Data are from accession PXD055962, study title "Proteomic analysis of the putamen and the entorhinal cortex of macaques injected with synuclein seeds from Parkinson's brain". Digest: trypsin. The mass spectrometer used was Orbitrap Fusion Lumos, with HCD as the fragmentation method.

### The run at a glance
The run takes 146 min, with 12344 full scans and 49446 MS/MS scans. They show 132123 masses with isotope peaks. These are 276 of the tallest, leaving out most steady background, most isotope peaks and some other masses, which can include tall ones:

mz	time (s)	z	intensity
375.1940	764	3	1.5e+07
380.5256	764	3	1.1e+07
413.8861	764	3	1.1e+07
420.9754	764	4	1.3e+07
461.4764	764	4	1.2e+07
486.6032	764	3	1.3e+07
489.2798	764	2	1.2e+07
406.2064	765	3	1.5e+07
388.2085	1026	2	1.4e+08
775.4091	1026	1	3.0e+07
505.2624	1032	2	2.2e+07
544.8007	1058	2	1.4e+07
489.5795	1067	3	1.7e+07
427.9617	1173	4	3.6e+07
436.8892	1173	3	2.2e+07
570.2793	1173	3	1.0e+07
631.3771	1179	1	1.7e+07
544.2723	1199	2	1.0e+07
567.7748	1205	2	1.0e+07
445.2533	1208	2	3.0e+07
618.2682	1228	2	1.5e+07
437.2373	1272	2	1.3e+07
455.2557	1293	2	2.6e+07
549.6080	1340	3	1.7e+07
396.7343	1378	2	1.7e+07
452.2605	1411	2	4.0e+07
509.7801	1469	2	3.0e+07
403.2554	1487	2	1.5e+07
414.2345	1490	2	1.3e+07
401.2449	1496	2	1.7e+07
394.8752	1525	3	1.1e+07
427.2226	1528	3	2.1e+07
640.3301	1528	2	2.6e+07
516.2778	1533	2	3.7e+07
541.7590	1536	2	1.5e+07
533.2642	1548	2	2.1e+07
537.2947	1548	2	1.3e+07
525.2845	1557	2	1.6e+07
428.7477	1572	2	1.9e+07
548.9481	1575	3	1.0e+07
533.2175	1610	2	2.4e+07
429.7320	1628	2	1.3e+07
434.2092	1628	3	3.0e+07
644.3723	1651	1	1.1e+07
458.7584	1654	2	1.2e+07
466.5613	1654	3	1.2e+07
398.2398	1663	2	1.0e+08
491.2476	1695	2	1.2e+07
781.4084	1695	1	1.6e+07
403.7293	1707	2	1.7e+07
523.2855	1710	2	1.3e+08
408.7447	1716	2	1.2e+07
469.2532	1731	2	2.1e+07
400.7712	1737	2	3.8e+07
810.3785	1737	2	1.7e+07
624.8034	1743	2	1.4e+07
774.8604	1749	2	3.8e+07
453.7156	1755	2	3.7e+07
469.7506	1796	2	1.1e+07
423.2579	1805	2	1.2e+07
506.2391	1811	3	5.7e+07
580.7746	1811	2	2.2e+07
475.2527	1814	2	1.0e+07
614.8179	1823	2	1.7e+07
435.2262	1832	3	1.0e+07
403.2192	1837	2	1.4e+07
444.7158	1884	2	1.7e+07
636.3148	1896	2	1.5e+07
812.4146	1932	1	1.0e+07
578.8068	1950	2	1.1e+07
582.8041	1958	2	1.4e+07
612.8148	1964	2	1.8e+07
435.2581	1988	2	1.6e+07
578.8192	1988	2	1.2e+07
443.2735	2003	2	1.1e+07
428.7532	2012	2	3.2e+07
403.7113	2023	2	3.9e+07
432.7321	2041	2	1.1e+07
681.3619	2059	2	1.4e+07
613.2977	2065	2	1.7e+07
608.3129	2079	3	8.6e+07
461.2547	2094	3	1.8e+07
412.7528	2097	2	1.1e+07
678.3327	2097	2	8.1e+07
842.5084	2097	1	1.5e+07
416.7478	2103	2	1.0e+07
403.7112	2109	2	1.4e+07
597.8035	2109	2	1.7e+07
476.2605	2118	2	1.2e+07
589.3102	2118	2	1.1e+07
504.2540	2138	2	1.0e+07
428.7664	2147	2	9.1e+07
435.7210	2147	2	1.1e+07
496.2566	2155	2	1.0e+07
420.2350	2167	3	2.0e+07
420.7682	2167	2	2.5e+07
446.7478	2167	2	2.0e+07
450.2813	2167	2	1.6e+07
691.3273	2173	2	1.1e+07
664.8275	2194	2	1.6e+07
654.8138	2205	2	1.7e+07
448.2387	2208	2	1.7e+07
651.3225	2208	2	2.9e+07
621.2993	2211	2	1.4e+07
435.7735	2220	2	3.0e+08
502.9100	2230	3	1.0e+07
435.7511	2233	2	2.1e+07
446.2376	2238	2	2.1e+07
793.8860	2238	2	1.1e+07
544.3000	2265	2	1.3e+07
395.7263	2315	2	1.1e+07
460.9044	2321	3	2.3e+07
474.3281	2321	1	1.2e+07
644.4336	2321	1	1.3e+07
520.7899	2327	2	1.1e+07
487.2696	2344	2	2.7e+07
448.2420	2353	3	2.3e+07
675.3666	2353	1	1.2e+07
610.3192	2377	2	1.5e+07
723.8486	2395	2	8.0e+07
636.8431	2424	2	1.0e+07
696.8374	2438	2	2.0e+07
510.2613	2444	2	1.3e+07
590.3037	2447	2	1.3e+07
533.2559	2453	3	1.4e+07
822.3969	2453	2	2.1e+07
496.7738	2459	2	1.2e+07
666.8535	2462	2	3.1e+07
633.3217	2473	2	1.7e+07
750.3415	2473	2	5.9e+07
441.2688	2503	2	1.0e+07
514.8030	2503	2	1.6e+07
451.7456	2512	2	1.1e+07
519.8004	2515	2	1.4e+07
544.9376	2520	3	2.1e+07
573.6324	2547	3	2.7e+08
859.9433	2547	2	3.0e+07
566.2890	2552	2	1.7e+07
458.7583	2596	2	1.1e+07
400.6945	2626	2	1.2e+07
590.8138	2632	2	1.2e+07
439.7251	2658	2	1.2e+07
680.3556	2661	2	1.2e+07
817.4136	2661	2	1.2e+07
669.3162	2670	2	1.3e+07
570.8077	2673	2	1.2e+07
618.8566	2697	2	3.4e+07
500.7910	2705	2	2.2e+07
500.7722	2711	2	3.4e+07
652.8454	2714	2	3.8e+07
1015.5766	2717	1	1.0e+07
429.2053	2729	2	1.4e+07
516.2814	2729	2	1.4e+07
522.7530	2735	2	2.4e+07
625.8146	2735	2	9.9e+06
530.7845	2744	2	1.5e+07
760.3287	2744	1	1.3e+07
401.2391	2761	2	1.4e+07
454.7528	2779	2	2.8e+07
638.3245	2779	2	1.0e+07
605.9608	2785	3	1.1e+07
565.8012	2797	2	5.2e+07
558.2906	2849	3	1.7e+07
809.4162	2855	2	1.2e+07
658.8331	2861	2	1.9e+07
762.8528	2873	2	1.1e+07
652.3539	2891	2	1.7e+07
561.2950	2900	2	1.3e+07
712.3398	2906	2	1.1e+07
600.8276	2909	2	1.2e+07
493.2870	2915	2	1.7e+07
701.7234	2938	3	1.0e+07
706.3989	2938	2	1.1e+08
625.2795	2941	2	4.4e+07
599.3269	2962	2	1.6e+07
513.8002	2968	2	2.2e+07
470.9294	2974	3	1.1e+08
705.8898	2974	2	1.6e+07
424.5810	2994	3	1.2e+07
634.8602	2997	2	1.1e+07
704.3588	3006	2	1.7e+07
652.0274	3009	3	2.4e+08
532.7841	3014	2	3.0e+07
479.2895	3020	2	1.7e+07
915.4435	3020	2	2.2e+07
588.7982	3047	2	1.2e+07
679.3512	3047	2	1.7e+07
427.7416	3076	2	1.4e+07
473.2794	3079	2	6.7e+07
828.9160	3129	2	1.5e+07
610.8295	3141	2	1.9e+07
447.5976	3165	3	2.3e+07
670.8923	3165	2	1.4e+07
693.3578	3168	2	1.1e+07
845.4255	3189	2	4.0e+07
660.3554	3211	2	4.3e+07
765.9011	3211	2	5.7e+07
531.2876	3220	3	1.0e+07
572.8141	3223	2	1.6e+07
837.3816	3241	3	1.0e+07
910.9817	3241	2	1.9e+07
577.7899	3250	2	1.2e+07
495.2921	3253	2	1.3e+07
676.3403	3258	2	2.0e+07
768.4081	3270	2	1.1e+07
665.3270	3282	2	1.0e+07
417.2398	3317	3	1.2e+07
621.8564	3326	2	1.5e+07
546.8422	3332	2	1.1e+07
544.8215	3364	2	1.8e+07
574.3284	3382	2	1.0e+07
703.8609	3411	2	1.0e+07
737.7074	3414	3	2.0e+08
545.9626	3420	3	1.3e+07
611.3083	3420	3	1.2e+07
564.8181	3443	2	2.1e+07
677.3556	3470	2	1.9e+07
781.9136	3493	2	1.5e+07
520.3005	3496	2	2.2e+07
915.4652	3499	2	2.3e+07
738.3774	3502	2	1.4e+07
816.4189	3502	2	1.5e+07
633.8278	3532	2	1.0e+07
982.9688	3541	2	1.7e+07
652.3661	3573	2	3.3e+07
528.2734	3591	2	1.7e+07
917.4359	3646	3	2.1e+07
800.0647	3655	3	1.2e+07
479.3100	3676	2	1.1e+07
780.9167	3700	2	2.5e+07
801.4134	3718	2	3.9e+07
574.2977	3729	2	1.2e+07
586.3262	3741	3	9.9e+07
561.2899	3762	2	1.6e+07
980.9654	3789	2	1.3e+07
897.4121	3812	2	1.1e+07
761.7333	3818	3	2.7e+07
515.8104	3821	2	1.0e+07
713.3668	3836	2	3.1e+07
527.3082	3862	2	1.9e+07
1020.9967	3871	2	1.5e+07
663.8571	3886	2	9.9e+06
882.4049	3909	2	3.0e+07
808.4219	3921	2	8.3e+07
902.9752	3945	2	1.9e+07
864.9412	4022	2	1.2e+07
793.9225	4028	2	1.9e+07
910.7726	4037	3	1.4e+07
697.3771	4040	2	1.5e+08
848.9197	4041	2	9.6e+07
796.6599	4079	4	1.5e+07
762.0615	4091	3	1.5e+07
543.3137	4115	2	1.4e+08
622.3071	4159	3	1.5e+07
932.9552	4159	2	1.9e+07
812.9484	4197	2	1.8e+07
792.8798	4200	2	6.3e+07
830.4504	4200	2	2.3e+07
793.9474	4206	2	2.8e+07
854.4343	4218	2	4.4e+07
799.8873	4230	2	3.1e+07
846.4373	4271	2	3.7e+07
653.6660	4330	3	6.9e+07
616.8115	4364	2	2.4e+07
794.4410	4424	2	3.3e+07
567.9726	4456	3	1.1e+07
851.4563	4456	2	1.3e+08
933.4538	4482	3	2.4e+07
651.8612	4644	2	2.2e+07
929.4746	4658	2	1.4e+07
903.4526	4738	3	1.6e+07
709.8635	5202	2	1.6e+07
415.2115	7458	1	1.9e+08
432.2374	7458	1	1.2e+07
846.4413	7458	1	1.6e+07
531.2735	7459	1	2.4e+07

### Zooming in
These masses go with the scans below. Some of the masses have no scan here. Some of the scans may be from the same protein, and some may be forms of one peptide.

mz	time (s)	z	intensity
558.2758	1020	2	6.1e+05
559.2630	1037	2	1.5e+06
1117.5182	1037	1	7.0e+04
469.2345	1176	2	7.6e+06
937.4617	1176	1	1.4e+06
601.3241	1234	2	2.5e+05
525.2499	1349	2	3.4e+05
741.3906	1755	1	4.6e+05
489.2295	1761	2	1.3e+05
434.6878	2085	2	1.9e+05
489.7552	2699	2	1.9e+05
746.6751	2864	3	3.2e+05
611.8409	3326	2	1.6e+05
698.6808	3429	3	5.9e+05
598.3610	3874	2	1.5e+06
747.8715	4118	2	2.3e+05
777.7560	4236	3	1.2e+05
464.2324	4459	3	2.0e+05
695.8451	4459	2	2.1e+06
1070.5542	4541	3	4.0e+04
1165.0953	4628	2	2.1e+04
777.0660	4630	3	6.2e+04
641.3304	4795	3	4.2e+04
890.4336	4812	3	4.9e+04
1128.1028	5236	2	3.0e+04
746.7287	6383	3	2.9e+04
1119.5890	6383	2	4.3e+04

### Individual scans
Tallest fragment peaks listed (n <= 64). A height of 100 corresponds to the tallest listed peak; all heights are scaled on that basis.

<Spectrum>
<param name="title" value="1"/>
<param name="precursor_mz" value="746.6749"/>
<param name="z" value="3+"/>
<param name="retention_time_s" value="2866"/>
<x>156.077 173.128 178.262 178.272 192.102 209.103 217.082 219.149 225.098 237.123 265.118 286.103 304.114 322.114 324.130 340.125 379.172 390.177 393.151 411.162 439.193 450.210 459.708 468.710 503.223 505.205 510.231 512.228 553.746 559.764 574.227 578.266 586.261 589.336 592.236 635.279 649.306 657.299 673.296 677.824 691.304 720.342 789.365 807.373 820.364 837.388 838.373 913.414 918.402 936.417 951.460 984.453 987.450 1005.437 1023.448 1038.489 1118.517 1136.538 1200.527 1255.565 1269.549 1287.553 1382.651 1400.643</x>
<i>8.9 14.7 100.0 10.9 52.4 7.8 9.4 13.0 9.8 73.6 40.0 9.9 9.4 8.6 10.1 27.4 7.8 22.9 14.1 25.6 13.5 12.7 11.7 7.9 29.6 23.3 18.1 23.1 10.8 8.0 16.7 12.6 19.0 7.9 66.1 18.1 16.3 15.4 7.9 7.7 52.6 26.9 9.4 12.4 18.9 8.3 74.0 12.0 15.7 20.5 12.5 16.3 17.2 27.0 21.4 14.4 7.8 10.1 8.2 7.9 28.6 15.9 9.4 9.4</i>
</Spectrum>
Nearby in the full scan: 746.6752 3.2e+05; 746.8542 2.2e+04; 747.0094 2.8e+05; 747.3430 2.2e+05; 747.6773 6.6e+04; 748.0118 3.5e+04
Assignment: YTPSGHAGAAASESLFVSN[Deamidated]HAY 90%
Source protein: Fructose-bisphosphate aldolase (A0A2I3LTA4, Papio anubis)
Labelled peaks: [(390.177, "y3"), (505.205, "y4"), (592.236, "y5"), (691.304, "y6"), (838.373, "y7"), (951.460, "y8"), (1038.489, "y9"), (987.450, "y20²⁺"), (265.118, "b2"), (913.414, "b10"), (984.453, "b11"), (1200.527, "b13"), (1287.553, "b14"), (1400.643, "b15"), (574.227, "y5-H2O"), (673.296, "y6-H2O"), (820.364, "y7-H2O"), (789.365, "y16-H2O²⁺"), (1269.549, "b14-H2O"), (635.279, "b14-H2O²⁺"), (237.123, "a2"), (209.103, "int. HA"), (217.082, "int. SE"), (286.103, "int. SES-H2O"), (304.114, "int. SES"), (322.114, "int. SN[Deamidated]H-H2O"), (324.130, "int. N[Deamidated]HA"), (340.125, "int. SN[Deamidated]H"), (379.172, "int. PSGH"), (411.162, "int. SN[Deamidated]HA"), (439.193, "int. VSN[Deamidated]H"), (450.210, "int. PSGHA")]

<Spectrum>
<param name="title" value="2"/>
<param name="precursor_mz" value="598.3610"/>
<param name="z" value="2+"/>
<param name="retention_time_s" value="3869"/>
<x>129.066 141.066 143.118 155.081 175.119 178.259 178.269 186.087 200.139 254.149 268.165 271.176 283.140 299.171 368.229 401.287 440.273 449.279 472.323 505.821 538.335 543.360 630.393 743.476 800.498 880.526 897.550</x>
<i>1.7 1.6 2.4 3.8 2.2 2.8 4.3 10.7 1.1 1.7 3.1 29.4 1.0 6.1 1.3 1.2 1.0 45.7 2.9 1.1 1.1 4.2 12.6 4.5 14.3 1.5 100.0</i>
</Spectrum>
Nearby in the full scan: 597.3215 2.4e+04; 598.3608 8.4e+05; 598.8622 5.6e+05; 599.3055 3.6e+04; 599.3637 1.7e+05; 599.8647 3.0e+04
Assignment: AGGLPGLSAALLR 99%
Source protein: Succinate-semialdehyde dehydrogenase (ALDH5A1, A0A096NLC1, Papio anubis)
Labelled peaks: [(175.119, "y1"), (401.287, "y3"), (472.323, "y4"), (543.360, "y5"), (630.393, "y6"), (743.476, "y7"), (800.498, "y8"), (897.550, "y9"), (449.279, "y9²⁺"), (505.821, "y10²⁺"), (129.066, "b2"), (186.087, "b3"), (299.171, "b4"), (271.176, "y2-NH3"), (880.526, "y9-NH3"), (440.273, "y9-H2O²⁺"), (155.081, "int. PG"), (268.165, "int. GLP")]

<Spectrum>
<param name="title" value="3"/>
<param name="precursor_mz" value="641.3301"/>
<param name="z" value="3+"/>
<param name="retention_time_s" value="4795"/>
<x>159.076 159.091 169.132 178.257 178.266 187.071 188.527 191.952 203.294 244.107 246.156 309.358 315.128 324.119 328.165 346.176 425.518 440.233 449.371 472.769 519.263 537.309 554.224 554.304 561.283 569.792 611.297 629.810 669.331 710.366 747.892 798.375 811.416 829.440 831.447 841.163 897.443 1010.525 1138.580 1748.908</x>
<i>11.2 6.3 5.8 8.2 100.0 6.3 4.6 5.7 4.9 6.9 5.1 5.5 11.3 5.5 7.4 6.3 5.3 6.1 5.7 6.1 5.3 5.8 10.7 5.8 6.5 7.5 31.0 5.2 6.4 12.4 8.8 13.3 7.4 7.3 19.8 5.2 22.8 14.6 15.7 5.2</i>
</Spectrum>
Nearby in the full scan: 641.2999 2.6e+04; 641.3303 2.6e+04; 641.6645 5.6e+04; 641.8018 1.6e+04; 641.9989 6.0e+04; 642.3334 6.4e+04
Assignment: DAQIGWIQIVEDLHER 99%
Source protein: RAB3 GTPase activating non-catalytic protein subunit 2 (RAB3GAP2, A0A096MSR7, Papio anubis)
Labelled peaks: [(554.304, "y4"), (669.331, "y5"), (798.375, "y6"), (897.443, "y7"), (1010.525, "y8"), (1138.580, "y9"), (569.792, "y9²⁺"), (747.892, "y12²⁺"), (187.071, "b2"), (315.128, "b3"), (561.283, "y9-NH3²⁺"), (710.366, "y11-H2O²⁺"), (159.076, "a2"), (159.091, "imm(W)")]

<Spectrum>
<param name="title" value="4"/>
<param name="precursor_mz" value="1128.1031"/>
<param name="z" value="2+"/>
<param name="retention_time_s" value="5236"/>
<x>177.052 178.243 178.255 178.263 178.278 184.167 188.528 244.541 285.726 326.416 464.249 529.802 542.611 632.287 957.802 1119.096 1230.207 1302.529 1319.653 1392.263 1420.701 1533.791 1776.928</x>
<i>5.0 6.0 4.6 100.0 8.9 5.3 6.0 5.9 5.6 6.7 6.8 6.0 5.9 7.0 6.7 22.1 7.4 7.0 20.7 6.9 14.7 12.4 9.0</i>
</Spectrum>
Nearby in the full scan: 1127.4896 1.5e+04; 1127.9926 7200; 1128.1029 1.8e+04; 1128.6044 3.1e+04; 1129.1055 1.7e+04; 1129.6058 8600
Assignment: QPVGVAAVITPWNFPSAMITR 60%
Source protein: Succinate-semialdehyde dehydrogenase (ALDH5A1, A0A096NLC1, Papio anubis), if the peptide is right
Labelled peaks: [(1319.653, "y11"), (1420.701, "y12"), (1533.791, "y13"), (464.249, "b5-NH3"), (1119.096, "parent-H2O²⁺")]

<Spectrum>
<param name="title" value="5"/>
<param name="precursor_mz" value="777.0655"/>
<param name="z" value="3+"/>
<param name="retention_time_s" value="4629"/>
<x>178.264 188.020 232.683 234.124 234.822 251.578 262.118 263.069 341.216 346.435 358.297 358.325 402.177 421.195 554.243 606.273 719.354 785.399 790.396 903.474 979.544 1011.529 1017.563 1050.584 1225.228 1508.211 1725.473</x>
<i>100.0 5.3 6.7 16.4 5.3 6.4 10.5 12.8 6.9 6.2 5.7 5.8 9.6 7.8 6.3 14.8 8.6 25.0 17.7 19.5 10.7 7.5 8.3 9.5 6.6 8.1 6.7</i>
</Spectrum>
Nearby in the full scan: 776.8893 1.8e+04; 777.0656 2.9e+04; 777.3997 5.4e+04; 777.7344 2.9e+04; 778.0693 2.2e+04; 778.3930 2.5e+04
Assignment: NFSAIINPPQAC[Carbamidomethyl]ILAIGASEDK 90%
Source protein: Acetyltransferase component of pyruvate dehydrogenase complex (DLAT, A0A096N7S5, Papio anubis)
Labelled peaks: [(606.273, "y6"), (719.354, "y7"), (790.396, "y8"), (903.474, "y9"), (785.399, "y15²⁺"), (262.118, "b2"), (402.177, "b4-H2O"), (234.124, "a2"), (341.216, "int. IIN")]

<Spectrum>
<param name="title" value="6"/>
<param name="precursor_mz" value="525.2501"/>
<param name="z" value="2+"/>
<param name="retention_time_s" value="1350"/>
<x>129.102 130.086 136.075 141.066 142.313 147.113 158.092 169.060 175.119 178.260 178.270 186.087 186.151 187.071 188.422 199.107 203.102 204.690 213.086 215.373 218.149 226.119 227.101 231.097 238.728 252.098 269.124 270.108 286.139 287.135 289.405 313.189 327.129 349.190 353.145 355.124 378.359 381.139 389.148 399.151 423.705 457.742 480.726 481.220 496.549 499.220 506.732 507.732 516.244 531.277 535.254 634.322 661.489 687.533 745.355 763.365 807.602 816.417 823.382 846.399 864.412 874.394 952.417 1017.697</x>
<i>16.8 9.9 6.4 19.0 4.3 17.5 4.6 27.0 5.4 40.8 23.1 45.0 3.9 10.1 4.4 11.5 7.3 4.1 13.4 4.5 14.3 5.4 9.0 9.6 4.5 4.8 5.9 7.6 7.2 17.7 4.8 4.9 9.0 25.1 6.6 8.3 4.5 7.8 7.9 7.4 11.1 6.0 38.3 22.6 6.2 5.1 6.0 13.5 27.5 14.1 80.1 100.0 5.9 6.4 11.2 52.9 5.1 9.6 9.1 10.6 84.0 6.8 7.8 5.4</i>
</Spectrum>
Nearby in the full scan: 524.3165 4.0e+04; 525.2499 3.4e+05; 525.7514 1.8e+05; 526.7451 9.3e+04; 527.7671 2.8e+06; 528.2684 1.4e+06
Assignment: ANTEVGEMAK 99%
Source protein: Adenylate kinase 4, mitochondrial (AK4, A0A096NDR4, Papio anubis)
Labelled peaks: [(147.113, "y1"), (218.149, "y2"), (349.190, "y3"), (535.254, "y5"), (634.322, "y6"), (763.365, "y7"), (864.412, "y8"), (186.087, "b2"), (287.135, "b3"), (129.102, "y1-H2O"), (130.086, "y1-NH3"), (745.355, "y7-H2O"), (846.399, "y8-H2O"), (423.705, "y8-H2O²⁺"), (480.726, "y9-H2O²⁺"), (481.220, "y9-NH3²⁺"), (169.060, "b2-NH3"), (269.124, "b3-H2O"), (270.108, "b3-NH3"), (399.151, "b4-NH3"), (158.092, "a2"), (516.244, "parent-H2O²⁺"), (187.071, "int. GE"), (203.102, "int. TE-CO"), (213.086, "int. TE-H2O"), (231.097, "int. TE"), (286.139, "int. EVG"), (389.148, "int. GEMA")]

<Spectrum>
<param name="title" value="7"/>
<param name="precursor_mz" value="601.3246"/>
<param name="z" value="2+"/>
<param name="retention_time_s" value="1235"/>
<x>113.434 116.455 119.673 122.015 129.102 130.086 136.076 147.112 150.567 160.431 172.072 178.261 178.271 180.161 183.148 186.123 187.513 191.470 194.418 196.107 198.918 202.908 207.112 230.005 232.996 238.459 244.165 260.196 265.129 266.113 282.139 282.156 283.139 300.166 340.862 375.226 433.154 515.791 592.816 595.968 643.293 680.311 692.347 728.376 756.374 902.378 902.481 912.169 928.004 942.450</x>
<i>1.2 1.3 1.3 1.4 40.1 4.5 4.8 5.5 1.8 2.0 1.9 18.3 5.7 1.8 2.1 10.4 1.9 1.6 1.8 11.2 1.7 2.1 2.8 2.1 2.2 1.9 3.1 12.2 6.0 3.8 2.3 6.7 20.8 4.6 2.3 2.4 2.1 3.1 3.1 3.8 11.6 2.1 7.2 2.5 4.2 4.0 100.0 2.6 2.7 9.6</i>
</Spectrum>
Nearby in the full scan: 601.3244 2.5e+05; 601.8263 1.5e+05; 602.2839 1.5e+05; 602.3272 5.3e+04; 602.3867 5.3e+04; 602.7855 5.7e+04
Assignment: NGKPITSEDIK 99%
Source protein: ATP-dependent 6-phosphofructokinase (PFKM, A0A096N5N7, Papio anubis)
Labelled peaks: [(147.112, "y1"), (260.196, "y2"), (375.226, "y3"), (692.347, "y6"), (902.481, "y8"), (515.791, "y9²⁺"), (172.072, "b2"), (300.166, "b3"), (942.450, "b9"), (129.102, "y1-H2O"), (130.086, "y1-NH3"), (282.156, "b3-H2O"), (283.139, "b3-NH3"), (592.816, "parent-NH3²⁺"), (186.123, "int. GK"), (433.154, "int. TSED"), (643.293, "int. PITSED")]

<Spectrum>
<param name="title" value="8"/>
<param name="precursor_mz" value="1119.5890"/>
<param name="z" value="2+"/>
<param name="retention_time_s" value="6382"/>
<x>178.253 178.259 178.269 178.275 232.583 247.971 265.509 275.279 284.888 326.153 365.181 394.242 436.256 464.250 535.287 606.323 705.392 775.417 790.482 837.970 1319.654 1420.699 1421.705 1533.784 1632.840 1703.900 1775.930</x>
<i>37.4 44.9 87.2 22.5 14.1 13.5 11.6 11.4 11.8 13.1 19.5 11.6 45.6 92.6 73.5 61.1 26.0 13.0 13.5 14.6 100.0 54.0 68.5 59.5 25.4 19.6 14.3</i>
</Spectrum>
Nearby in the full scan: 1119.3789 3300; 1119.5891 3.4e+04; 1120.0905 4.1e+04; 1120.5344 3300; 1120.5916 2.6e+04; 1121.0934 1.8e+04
Assignment: [Gln->pyro-Glu]-QPVGVAAVITPWNFPSAMITR 90%
Source protein: Succinate-semialdehyde dehydrogenase (ALDH5A1, A0A096NLC1, Papio anubis)
Labelled peaks: [(775.417, "y7"), (1319.654, "y11"), (1420.699, "y12"), (1533.784, "y13"), (1632.840, "y14"), (1703.900, "y15"), (365.181, "b4"), (464.250, "b5"), (535.287, "b6"), (606.323, "b7"), (705.392, "b8"), (436.256, "a5"), (1421.705, "y12 iso1")]

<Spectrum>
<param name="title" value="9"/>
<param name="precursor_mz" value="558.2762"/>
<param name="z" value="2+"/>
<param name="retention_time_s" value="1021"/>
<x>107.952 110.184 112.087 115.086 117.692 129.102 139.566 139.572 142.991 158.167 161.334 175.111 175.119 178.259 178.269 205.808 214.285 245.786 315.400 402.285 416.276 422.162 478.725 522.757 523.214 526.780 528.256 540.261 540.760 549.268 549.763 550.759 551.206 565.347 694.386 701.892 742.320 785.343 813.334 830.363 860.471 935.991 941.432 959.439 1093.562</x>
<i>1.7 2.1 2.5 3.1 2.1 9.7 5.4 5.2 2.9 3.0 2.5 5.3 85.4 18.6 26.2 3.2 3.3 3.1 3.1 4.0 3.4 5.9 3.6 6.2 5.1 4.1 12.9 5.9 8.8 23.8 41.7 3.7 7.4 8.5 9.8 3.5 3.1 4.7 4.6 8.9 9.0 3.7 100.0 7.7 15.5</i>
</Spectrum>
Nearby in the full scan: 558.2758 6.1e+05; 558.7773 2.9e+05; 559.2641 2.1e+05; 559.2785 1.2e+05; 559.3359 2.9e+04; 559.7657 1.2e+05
Assignment: AAQEEYVKR and a sodium ion in place of a proton (+21.982 Da), position not fixed by the fragments 90%
Source protein: Fructose-bisphosphate aldolase (A0A2I3LTA4, Papio anubis)
Labelled peaks: [(175.119, "y1"), (402.285, "y3"), (565.347, "y4"), (694.386, "y5"), (522.757, "y8²⁺"), (422.162, "b4"), (551.206, "b5"), (813.334, "b7"), (941.432, "b8"), (478.725, "y7-NH3²⁺"), (115.086, "a2"), (523.214, "a5"), (785.343, "a7"), (549.268, "parent-H2O²⁺"), (549.763, "parent-NH3²⁺"), (112.087, "imm(R-NH3)")]

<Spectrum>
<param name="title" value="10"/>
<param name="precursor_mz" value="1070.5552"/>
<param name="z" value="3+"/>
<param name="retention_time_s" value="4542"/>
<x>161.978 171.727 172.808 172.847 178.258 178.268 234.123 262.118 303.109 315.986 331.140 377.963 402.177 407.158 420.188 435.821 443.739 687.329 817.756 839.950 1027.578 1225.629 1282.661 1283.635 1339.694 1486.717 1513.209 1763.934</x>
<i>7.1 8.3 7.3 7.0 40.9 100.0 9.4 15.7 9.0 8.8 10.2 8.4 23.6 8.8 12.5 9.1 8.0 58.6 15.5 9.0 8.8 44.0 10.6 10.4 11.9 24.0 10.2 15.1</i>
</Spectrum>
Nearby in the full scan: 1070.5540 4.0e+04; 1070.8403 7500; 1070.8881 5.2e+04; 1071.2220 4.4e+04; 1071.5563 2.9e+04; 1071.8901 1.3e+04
Assignment: no reliable match

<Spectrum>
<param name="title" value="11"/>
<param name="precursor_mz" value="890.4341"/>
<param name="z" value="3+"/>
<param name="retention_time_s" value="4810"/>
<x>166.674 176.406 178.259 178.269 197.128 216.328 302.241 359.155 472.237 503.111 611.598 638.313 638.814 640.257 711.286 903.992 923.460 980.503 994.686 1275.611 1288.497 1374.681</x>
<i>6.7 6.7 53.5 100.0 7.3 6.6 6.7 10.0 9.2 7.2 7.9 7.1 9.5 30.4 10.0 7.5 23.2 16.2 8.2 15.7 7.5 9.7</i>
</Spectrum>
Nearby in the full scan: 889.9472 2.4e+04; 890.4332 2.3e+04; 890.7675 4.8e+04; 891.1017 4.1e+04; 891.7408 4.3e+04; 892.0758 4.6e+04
Assignment: [Gln->pyro-Glu]-QLGDNEAITQEIVGC[Carbamidomethyl]AHLENYALK 60%
Source protein: Vacuolar protein sorting-associated protein VTA1 homolog (VTA1, A0A096N5W3, Papio anubis), if the peptide is right
Labelled peaks: [(1275.611, "y11"), (638.313, "y11²⁺"), (1374.681, "y12"), (923.460, "y16²⁺"), (640.257, "b6"), (711.286, "b7"), (197.128, "a2"), (359.155, "int. TQE"), (472.237, "int. ITQE"), (638.814, "y11²⁺ iso1")]

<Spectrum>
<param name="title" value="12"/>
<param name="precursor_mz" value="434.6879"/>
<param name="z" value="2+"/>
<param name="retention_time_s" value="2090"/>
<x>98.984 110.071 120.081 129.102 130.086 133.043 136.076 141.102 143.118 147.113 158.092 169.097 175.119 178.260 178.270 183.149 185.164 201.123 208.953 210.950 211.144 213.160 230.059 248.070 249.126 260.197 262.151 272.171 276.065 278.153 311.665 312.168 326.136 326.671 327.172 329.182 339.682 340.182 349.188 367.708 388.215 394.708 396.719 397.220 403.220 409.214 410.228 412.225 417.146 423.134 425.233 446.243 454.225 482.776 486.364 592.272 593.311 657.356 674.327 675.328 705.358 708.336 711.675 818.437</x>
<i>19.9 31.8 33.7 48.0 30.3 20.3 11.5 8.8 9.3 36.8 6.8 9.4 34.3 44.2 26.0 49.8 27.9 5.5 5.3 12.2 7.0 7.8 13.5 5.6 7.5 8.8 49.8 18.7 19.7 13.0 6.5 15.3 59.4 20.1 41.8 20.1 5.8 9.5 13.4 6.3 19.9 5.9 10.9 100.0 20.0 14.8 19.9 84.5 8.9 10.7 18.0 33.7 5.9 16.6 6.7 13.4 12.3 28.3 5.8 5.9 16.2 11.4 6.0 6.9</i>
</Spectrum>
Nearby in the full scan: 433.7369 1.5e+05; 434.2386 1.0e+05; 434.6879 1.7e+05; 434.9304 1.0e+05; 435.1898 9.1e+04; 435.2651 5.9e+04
Assignment: C[Carbamidomethyl]DFPAMK 99%
Source protein: Lactoylglutathione lyase (GLO1, A0A096NHX0, Papio anubis)
Labelled peaks: [(147.113, "y1"), (278.153, "y2"), (349.188, "y3"), (446.243, "y4"), (593.311, "y5"), (708.336, "y6"), (276.065, "b2"), (423.134, "b3"), (129.102, "y1-H2O"), (130.086, "y1-NH3"), (133.043, "a1"), (248.070, "a2"), (120.081, "imm(F)")]

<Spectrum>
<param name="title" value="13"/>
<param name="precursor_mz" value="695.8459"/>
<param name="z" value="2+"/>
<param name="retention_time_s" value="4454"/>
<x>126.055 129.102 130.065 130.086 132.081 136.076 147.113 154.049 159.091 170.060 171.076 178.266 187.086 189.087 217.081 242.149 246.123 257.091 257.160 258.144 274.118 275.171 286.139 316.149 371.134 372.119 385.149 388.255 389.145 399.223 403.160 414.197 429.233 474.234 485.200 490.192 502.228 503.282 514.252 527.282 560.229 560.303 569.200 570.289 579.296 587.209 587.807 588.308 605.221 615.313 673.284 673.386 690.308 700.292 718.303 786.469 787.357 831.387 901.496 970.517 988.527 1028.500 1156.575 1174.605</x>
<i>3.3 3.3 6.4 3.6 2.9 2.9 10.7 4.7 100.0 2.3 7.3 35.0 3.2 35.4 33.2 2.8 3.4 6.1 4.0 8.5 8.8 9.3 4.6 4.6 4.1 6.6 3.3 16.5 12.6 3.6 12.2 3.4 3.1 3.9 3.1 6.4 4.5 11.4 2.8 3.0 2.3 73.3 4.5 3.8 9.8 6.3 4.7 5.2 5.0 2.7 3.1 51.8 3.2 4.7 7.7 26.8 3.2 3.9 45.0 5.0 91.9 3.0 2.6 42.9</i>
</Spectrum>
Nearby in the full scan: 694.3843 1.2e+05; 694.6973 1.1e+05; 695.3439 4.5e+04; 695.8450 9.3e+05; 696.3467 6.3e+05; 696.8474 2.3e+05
Assignment: SEWSDLLGDLQK 99%
Source protein: ATP-dependent 6-phosphofructokinase (PFKM, A0A096N5N7, Papio anubis)
Labelled peaks: [(147.113, "y1"), (275.171, "y2"), (388.255, "y3"), (503.282, "y4"), (560.303, "y5"), (673.386, "y6"), (786.469, "y7"), (901.496, "y8"), (988.527, "y9"), (1174.605, "y10"), (587.807, "y10²⁺"), (217.081, "b2"), (403.160, "b3"), (490.192, "b4"), (605.221, "b5"), (718.303, "b6"), (831.387, "b7"), (129.102, "y1-H2O"), (130.086, "y1-NH3"), (257.160, "y2-H2O"), (258.144, "y2-NH3"), (970.517, "y9-H2O"), (579.296, "y10-NH3²⁺"), (385.149, "b3-H2O"), (587.209, "b5-H2O"), (700.292, "b6-H2O"), (189.087, "a2"), (690.308, "a6"), (242.149, "int. LQ"), (246.123, "int. WS-CO"), (274.118, "int. WS"), (286.139, "int. LGD"), (316.149, "int. SDL"), (371.134, "int. WSD-H2O"), (389.145, "int. WSD"), (399.223, "int. DLLG"), (414.197, "int. GDLQ"), (429.233, "int. SDLL"), (502.228, "int. WSDL"), (159.091, "imm(W)"), (588.308, "y10²⁺ iso1")]

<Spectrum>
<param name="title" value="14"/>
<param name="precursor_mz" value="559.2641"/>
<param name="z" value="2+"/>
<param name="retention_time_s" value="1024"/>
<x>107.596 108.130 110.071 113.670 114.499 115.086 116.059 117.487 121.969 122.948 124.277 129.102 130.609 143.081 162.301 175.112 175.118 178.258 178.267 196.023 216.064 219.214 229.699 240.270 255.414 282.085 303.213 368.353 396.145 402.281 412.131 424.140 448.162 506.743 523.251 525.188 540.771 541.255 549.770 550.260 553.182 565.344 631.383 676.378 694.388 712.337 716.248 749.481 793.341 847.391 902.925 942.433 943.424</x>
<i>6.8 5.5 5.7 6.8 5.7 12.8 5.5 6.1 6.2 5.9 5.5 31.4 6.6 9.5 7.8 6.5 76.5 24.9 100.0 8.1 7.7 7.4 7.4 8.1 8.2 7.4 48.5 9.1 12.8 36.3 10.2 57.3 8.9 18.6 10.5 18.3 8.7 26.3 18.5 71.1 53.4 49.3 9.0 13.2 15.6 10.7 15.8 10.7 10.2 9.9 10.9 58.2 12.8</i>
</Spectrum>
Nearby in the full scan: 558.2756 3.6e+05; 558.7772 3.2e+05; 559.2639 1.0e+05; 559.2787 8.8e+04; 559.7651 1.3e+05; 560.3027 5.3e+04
Compared with scan 9, this peptide measures about 1.98 Da heavier. Recurring here: that scan's y1, y3, y4 and y5. Shifted by that mass: scan 9's b4 to 424.140, b5 to 553.182.
Assignment: AAQEEYVKR plus an aluminium ion in place of three protons (+23.958 Da), site not determined 90%
Source protein: Fructose-bisphosphate aldolase (A0A2I3LTA4, Papio anubis)
Labelled peaks: [(175.118, "y1"), (303.213, "y2"), (402.281, "y3"), (565.344, "y4"), (694.388, "y5"), (847.391, "y6"), (143.081, "b2"), (424.140, "b4"), (553.182, "b5"), (716.248, "b6"), (676.378, "y5-H2O"), (115.086, "a2"), (396.145, "a4"), (525.188, "a5"), (550.260, "parent-H2O²⁺")]

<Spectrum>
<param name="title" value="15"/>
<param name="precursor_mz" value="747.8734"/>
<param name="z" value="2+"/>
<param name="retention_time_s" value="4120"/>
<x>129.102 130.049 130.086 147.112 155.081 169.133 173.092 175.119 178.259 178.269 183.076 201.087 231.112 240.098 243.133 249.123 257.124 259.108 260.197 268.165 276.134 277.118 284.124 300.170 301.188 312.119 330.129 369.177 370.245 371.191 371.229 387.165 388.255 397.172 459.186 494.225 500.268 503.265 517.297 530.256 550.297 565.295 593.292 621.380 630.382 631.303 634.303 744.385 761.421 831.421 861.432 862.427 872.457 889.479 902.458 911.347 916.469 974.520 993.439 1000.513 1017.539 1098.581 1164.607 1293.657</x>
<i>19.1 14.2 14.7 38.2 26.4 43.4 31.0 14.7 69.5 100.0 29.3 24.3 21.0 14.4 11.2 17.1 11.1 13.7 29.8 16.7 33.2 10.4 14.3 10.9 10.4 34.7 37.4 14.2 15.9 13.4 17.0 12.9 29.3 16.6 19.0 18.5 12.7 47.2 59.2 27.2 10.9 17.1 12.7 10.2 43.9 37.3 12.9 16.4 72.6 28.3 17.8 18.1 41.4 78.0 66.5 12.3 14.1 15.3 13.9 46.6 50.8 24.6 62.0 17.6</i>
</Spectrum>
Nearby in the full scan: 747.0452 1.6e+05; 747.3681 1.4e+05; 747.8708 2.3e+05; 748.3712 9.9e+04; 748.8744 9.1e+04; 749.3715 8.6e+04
Assignment: [Gln->pyro-Glu]-QGDLPVASLTPEER 90%; else EAEFQQMLEQLK at M+1 5%
Source protein: EPM2A interacting protein 1 (EPM2AIP1, A0A096N9X5, Papio anubis)
Labelled peaks (first sequence): [(175.119, "y1"), (530.256, "y4"), (631.303, "y5"), (744.385, "y6"), (831.421, "y7"), (902.458, "y8"), (1098.581, "y10"), (397.172, "b4"), (494.225, "b5"), (593.292, "b6"), (369.177, "a4"), (565.295, "a6")]
Probably mixed in: EAEFQQMIEQLK, charge 2, m/z 747.37; its peaks: y1 147.112, b2 201.087, y2 260.197, b3 330.129, y3 388.255, y4 517.297, y5 630.382, y6 761.421, y7 889.479, y8 1017.539, y9 1164.607, y10 1293.657

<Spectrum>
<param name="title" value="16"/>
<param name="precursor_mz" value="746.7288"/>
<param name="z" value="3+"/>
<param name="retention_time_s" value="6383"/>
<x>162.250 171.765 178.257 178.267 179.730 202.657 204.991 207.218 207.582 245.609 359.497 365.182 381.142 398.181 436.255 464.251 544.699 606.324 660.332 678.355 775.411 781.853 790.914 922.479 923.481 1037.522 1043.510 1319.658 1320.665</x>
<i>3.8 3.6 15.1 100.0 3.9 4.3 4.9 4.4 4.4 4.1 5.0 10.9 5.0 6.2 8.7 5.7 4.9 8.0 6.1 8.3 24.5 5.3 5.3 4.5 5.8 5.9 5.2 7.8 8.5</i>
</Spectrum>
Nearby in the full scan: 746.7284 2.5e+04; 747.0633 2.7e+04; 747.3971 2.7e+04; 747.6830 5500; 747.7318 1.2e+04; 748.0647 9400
The same neutral mass as scan 8, in a different charge state and at about the same time. The peaks in common include that scan's b4, b5, b7, y7 and y11.
Assignment: [Gln->pyro-Glu]-QPVGVAAVITPWNFPSAMITR 90%
Source protein: Succinate-semialdehyde dehydrogenase (ALDH5A1, A0A096NLC1, Papio anubis)
Labelled peaks: [(678.355, "y6"), (775.411, "y7"), (922.479, "y8"), (1319.658, "y11"), (660.332, "y11²⁺"), (365.182, "b4"), (464.251, "b5"), (606.324, "b7"), (436.255, "a5"), (398.181, "int. PWN"), (1320.665, "y11 iso1")]

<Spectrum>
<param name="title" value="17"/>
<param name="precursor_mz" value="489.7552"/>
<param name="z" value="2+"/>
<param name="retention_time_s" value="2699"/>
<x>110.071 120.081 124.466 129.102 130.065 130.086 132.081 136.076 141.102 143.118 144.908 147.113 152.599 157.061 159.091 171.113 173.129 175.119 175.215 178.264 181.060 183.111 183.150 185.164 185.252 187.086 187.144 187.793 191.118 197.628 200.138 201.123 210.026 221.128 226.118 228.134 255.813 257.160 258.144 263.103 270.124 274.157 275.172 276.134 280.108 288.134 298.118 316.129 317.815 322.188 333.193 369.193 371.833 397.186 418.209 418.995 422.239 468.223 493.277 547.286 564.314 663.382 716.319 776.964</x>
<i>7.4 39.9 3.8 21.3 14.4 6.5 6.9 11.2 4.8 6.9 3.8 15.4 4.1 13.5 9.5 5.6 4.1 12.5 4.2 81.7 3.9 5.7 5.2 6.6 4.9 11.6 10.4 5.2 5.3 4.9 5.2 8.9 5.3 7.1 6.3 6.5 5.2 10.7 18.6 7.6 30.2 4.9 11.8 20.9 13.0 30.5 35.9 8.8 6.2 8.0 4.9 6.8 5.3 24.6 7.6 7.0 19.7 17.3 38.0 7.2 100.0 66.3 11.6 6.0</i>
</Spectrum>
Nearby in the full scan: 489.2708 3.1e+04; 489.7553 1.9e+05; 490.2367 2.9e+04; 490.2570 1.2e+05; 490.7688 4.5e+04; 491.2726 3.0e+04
Assignment: EWVAAFQK 99%
Source protein: ArfGAP with dual PH domains 1 (A0A8I5R2R1, Papio anubis)
Labelled peaks: [(147.113, "y1"), (275.172, "y2"), (422.239, "y3"), (493.277, "y4"), (564.314, "y5"), (663.382, "y6"), (316.129, "b2"), (129.102, "y1-H2O"), (130.086, "y1-NH3"), (257.160, "y2-H2O"), (258.144, "y2-NH3"), (547.286, "y5-NH3"), (298.118, "b2-H2O"), (397.186, "b3-H2O"), (468.223, "b4-H2O"), (288.134, "a2"), (143.118, "int. VA-CO"), (171.113, "int. VA"), (276.134, "int. FQ"), (418.209, "int. AAFQ"), (120.081, "imm(F)"), (159.091, "imm(W)")]

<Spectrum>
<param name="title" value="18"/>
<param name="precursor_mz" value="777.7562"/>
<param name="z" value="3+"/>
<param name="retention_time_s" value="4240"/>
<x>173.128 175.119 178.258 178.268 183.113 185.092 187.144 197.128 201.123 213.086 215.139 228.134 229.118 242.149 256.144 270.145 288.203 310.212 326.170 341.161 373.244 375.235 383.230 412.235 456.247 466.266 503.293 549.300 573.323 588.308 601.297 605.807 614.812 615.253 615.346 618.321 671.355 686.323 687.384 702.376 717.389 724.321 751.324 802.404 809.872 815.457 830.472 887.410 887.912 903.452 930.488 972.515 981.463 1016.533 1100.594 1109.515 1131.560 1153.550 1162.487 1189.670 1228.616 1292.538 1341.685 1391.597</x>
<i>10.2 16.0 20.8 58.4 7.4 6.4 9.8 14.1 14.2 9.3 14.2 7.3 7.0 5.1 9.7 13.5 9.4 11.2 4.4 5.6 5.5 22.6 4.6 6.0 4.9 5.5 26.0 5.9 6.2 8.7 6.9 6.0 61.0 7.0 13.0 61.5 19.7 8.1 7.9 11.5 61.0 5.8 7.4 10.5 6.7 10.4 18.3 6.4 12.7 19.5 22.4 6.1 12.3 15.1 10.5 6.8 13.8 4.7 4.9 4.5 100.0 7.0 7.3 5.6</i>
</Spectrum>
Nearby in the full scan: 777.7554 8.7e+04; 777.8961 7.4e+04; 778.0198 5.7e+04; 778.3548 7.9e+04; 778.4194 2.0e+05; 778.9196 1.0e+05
Assignment: EVLPEHVSVLQGIDLSPEITR 90%
Source protein: EPM2A interacting protein 1 (EPM2AIP1, A0A096N9X5, Papio anubis)
Labelled peaks: [(175.119, "y1"), (615.346, "y5"), (702.376, "y6"), (815.457, "y7"), (930.488, "y8"), (1100.594, "y10"), (229.118, "b2"), (972.515, "b9-H2O"), (201.123, "a2")]
Probably mixed in: ITIPDLTDVNAIDR, charge 2, m/z 778.42; its peaks: b2 215.139, y5 588.308, y7 802.404, y8 903.452, y9 1016.533, y10 1131.560, y11 1228.616

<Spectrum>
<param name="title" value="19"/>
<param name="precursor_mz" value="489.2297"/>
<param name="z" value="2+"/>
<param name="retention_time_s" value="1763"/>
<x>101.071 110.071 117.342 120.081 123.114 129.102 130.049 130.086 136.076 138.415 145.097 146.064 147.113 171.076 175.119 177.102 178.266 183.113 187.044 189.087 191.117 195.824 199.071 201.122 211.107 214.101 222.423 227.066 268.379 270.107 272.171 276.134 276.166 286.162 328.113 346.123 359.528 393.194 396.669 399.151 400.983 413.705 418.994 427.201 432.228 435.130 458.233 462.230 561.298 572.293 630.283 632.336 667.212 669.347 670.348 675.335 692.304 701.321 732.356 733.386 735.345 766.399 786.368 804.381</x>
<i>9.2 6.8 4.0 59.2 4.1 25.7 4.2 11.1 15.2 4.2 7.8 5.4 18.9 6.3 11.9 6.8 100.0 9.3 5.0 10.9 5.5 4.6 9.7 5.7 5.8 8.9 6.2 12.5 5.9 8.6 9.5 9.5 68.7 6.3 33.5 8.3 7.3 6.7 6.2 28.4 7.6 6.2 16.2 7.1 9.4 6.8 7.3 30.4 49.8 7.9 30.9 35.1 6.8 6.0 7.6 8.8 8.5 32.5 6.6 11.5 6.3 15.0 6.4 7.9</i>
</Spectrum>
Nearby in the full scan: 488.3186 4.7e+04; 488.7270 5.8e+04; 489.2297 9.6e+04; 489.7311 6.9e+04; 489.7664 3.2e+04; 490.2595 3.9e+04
Assignment: [Acetyl]-SDTAVADTR 99%
Source protein: Sorting nexin 12 (SNX12, A0A096NPU5, Papio anubis)
Labelled peaks: [(175.119, "y1"), (276.166, "y2"), (462.230, "y4"), (561.298, "y5"), (632.336, "y6"), (733.386, "y7"), (130.049, "b1"), (346.123, "b3"), (227.066, "b2-H2O"), (328.113, "b3-H2O"), (399.151, "b4-H2O")]

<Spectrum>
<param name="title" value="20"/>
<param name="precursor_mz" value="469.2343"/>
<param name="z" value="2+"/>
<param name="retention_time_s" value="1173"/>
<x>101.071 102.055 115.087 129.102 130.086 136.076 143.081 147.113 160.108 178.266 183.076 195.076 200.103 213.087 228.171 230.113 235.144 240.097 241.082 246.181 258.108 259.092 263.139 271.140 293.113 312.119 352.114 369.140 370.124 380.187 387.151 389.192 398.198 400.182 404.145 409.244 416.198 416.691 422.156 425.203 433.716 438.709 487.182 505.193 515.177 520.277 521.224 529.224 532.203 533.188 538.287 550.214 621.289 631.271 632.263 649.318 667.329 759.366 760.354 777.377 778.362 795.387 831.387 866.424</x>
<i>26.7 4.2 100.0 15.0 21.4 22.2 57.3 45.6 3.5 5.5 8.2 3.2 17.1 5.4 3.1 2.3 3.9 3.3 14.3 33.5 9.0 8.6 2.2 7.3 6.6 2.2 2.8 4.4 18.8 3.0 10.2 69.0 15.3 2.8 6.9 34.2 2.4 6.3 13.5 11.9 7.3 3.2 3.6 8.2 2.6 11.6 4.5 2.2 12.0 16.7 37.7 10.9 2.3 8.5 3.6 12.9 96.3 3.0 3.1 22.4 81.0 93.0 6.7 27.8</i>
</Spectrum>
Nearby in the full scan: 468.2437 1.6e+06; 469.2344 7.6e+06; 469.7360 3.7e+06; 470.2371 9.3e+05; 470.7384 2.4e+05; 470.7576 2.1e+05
Assignment: AAQEEYVK 99%
Source protein: Fructose-bisphosphate aldolase (A0A2I3LTA4, Papio anubis)
Labelled peaks: [(147.113, "y1"), (246.181, "y2"), (409.244, "y3"), (538.287, "y4"), (667.329, "y5"), (795.387, "y6"), (398.198, "y6²⁺"), (866.424, "y7"), (433.716, "y7²⁺"), (143.081, "b2"), (271.140, "b3"), (400.182, "b4"), (529.224, "b5"), (129.102, "y1-H2O"), (130.086, "y1-NH3"), (228.171, "y2-H2O"), (520.277, "y4-H2O"), (649.318, "y5-H2O"), (777.377, "y6-H2O"), (778.362, "y6-NH3"), (389.192, "y6-H2O²⁺"), (425.203, "y7-NH3²⁺"), (115.087, "a2"), (200.103, "int. AQ"), (230.113, "int. QE-CO"), (235.144, "int. YV-CO"), (240.097, "int. QE-H2O"), (241.082, "int. EE-H2O"), (258.108, "int. QE"), (259.092, "int. EE"), (263.139, "int. YV"), (293.113, "int. EY"), (369.140, "int. QEE-H2O"), (387.151, "int. QEE"), (404.145, "int. EEY-H2O"), (422.156, "int. EEY"), (521.224, "int. EEYV"), (550.214, "int. QEEY"), (101.071, "imm(Q)"), (102.055, "imm(E)"), (136.076, "imm(Y)")]

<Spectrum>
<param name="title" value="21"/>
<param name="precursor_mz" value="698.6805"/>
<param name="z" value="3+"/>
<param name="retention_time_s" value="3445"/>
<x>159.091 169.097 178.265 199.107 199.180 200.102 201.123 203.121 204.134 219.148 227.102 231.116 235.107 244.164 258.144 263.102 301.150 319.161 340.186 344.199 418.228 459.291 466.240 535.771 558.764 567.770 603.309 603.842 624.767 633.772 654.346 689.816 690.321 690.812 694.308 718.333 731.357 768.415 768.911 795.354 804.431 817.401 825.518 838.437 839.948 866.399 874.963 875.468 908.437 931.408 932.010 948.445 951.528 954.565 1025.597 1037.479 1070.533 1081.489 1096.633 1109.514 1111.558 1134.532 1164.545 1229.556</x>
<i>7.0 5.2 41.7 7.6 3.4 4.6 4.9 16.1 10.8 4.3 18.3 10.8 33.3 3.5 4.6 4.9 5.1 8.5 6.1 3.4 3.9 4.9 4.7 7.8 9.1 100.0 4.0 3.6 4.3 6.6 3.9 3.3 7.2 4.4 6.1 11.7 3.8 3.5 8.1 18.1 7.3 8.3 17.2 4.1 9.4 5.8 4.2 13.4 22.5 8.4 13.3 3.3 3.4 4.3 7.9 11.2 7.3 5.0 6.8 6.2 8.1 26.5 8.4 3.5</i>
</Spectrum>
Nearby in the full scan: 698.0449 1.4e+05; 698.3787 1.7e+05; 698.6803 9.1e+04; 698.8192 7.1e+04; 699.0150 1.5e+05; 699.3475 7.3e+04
Assignment: VFFVHEGYQGLVDGGDNIK 60%
Source protein: ATP-dependent 6-phosphofructokinase (PFKM, A0A096N5N7, Papio anubis), if the peptide is right
Labelled peaks: [(603.309, "y6"), (718.333, "y7"), (817.401, "y8"), (1164.545, "b10"), (219.148, "a2")]
Probably mixed in: DFPELTM[Oxidation]EVDGK, charge 2, m/z 698.82; its peaks: y2 204.134, b2 263.102, y3 319.161, y4 418.228, y6 694.308, y7 795.354, y8 908.437, y9 1037.479, y10 1134.532

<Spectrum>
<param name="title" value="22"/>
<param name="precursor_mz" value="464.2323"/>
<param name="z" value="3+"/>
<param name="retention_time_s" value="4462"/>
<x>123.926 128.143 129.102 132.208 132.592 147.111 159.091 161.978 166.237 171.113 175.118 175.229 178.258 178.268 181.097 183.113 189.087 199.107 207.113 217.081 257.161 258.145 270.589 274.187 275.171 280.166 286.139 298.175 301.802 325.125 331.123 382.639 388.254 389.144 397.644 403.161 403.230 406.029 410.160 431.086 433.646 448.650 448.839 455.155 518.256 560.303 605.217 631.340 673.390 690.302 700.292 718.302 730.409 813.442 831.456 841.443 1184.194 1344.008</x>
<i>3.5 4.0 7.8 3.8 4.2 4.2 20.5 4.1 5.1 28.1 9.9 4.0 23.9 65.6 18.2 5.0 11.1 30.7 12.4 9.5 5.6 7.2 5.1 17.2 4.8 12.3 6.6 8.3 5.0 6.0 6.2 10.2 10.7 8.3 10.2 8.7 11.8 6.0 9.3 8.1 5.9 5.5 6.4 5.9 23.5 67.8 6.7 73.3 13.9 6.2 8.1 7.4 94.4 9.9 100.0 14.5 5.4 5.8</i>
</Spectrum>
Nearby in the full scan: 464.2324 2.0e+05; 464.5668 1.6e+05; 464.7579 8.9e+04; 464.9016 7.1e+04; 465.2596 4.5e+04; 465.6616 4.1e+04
The same neutral mass as scan 13, in a different charge state and at about the same time. Shared peaks include scan 13's b3, b5, b6, y1, y2, y3, y5 and y6.
Assignment: SEWSDLLGDLQK 99%
Source protein: ATP-dependent 6-phosphofructokinase (PFKM, A0A096N5N7, Papio anubis)
Labelled peaks: [(147.111, "y1"), (275.171, "y2"), (388.254, "y3"), (560.303, "y5"), (673.390, "y6"), (217.081, "b2"), (403.161, "b3"), (605.217, "b5"), (718.302, "b6"), (129.102, "y1-H2O"), (257.161, "y2-H2O"), (258.145, "y2-NH3"), (700.292, "b6-H2O"), (189.087, "a2"), (159.091, "imm(W)")]

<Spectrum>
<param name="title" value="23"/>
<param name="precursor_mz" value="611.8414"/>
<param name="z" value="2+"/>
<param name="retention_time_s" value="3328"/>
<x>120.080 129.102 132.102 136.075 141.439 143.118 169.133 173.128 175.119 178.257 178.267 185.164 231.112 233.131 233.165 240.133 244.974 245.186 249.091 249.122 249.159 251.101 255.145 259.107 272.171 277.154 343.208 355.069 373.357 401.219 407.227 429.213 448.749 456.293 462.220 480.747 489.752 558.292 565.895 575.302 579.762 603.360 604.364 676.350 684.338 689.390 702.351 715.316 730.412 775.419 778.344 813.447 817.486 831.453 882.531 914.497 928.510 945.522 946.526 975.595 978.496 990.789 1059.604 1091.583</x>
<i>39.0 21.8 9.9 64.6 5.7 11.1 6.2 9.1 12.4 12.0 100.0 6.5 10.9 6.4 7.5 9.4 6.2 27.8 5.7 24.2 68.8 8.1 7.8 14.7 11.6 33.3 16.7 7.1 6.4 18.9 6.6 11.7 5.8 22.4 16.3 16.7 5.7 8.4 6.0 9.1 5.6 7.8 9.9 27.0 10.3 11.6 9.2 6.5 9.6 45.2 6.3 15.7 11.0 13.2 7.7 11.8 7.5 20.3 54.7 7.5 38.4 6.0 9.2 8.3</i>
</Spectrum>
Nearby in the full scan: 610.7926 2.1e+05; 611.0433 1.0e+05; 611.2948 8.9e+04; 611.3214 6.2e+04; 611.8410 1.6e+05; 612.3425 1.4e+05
Assignment: YLEKPVTM[Oxidation]LL 99%
Source protein: Acetyltransferase component of pyruvate dehydrogenase complex (DLAT, A0A096N7S5, Papio anubis)
Labelled peaks: [(132.102, "y1"), (245.186, "y2"), (689.390, "y6"), (817.486, "y7"), (946.526, "y8"), (1059.604, "y9"), (277.154, "b2"), (730.412, "b6"), (831.453, "b7"), (978.496, "b8"), (489.752, "b8²⁺"), (1091.583, "b9"), (882.531, "y8-CH4SO"), (928.510, "y8-H2O"), (813.447, "b7-H2O"), (407.227, "b7-H2O²⁺"), (914.497, "b8-CH4SO"), (480.747, "b8-H2O²⁺"), (249.159, "a2"), (558.292, "int. PVTM[Oxidation]L"), (136.075, "imm(Y)")]

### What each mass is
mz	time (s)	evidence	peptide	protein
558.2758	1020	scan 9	AAQEEYVKR with a sodium ion in place of a proton (+21.982 Da); the site is not settled	Fructose-bisphosphate aldolase (A0A2I3LTA4)
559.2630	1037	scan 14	AAQEEYVKR + an aluminium ion in place of three protons (+23.958 Da) (site open)	Fructose-bisphosphate aldolase (A0A2I3LTA4)
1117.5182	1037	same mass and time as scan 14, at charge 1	AAQEEYVKR and an aluminium ion in place of three protons (+23.958 Da), position not fixed by the fragments	Fructose-bisphosphate aldolase (A0A2I3LTA4)
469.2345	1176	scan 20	AAQEEYVK	Fructose-bisphosphate aldolase (A0A2I3LTA4)
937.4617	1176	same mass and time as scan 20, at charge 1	AAQEEYVK	Fructose-bisphosphate aldolase (A0A2I3LTA4)
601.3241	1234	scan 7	NGKPITSEDIK	PFKM
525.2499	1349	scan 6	ANTEVGEMAK	AK4
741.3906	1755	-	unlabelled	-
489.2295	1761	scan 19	[Acetyl]-SDTAVADTR	SNX12
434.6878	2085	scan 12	C[Carbamidomethyl]DFPAMK	GLO1
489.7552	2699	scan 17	EWVAAFQK	ArfGAP with dual PH domains 1 (A0A8I5R2R1)
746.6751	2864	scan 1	YTPSGHAGAAASESLFVSN[Deamidated]HAY	Fructose-bisphosphate aldolase (A0A2I3LTA4)
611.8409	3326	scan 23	YLEKPVTM[Oxidation]LL	DLAT
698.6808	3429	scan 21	VFFVHEGYQGLVDGGDNIK (uncertain)	PFKM, if the peptide is right
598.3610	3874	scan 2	AGGLPGLSAALLR	ALDH5A1
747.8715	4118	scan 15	[Gln->pyro-Glu]-QGDLPVASLTPEER	EPM2AIP1
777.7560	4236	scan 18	EVLPEHVSVLQGIDLSPEITR	EPM2AIP1
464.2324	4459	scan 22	SEWSDLLGDLQK	PFKM
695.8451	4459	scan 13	SEWSDLLGDLQK	PFKM
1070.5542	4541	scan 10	unlabelled	-
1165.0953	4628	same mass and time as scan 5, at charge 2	NFSAIINPPQAC[Carbamidomethyl]ILAIGASEDK	DLAT
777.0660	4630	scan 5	NFSAIINPPQAC[Carbamidomethyl]ILAIGASEDK	DLAT
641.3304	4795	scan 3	DAQIGWIQIVEDLHER	RAB3GAP2
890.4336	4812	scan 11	[Gln->pyro-Glu]-QLGDNEAITQEIVGC[Carbamidomethyl]AHLENYALK (uncertain)	VTA1, if the peptide is right
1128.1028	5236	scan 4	QPVGVAAVITPWNFPSAMITR (uncertain)	ALDH5A1, if the peptide is right
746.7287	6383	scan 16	[Gln->pyro-Glu]-QPVGVAAVITPWNFPSAMITR	ALDH5A1
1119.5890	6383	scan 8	[Gln->pyro-Glu]-QPVGVAAVITPWNFPSAMITR	ALDH5A1

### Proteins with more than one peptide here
- Scans 1, 9, 14 and 20: 3 peptides of Fructose-bisphosphate aldolase (A0A2I3LTA4, Papio anubis). These scans cover residues 327-335 and 347-368 of its 368 residues.
- Scans 2, 8 and 16: 2 peptides of Succinate-semialdehyde dehydrogenase (ALDH5A1, A0A096NLC1, Papio anubis). These scans cover residues 48-60 and 193-213 of its 535 residues. Scan 4 may belong here too.
- Scans 5 and 23: 2 peptides of Acetyltransferase component of pyruvate dehydrogenase complex (DLAT, A0A096N7S5, Papio anubis). These scans cover residues 575-596 and 638-647 of its 647 residues.
- Scans 7, 13 and 22: 2 peptides of ATP-dependent 6-phosphofructokinase (PFKM, A0A096N5N7, Papio anubis). These scans cover residues 201-212 and 341-351 of its 851 residues. Scan 21 may belong here too.
- Scans 15 and 18: 2 peptides of EPM2A interacting protein 1 (EPM2AIP1, A0A096N9X5, Papio anubis). These scans cover residues 83-96 and 131-151 of its 607 residues.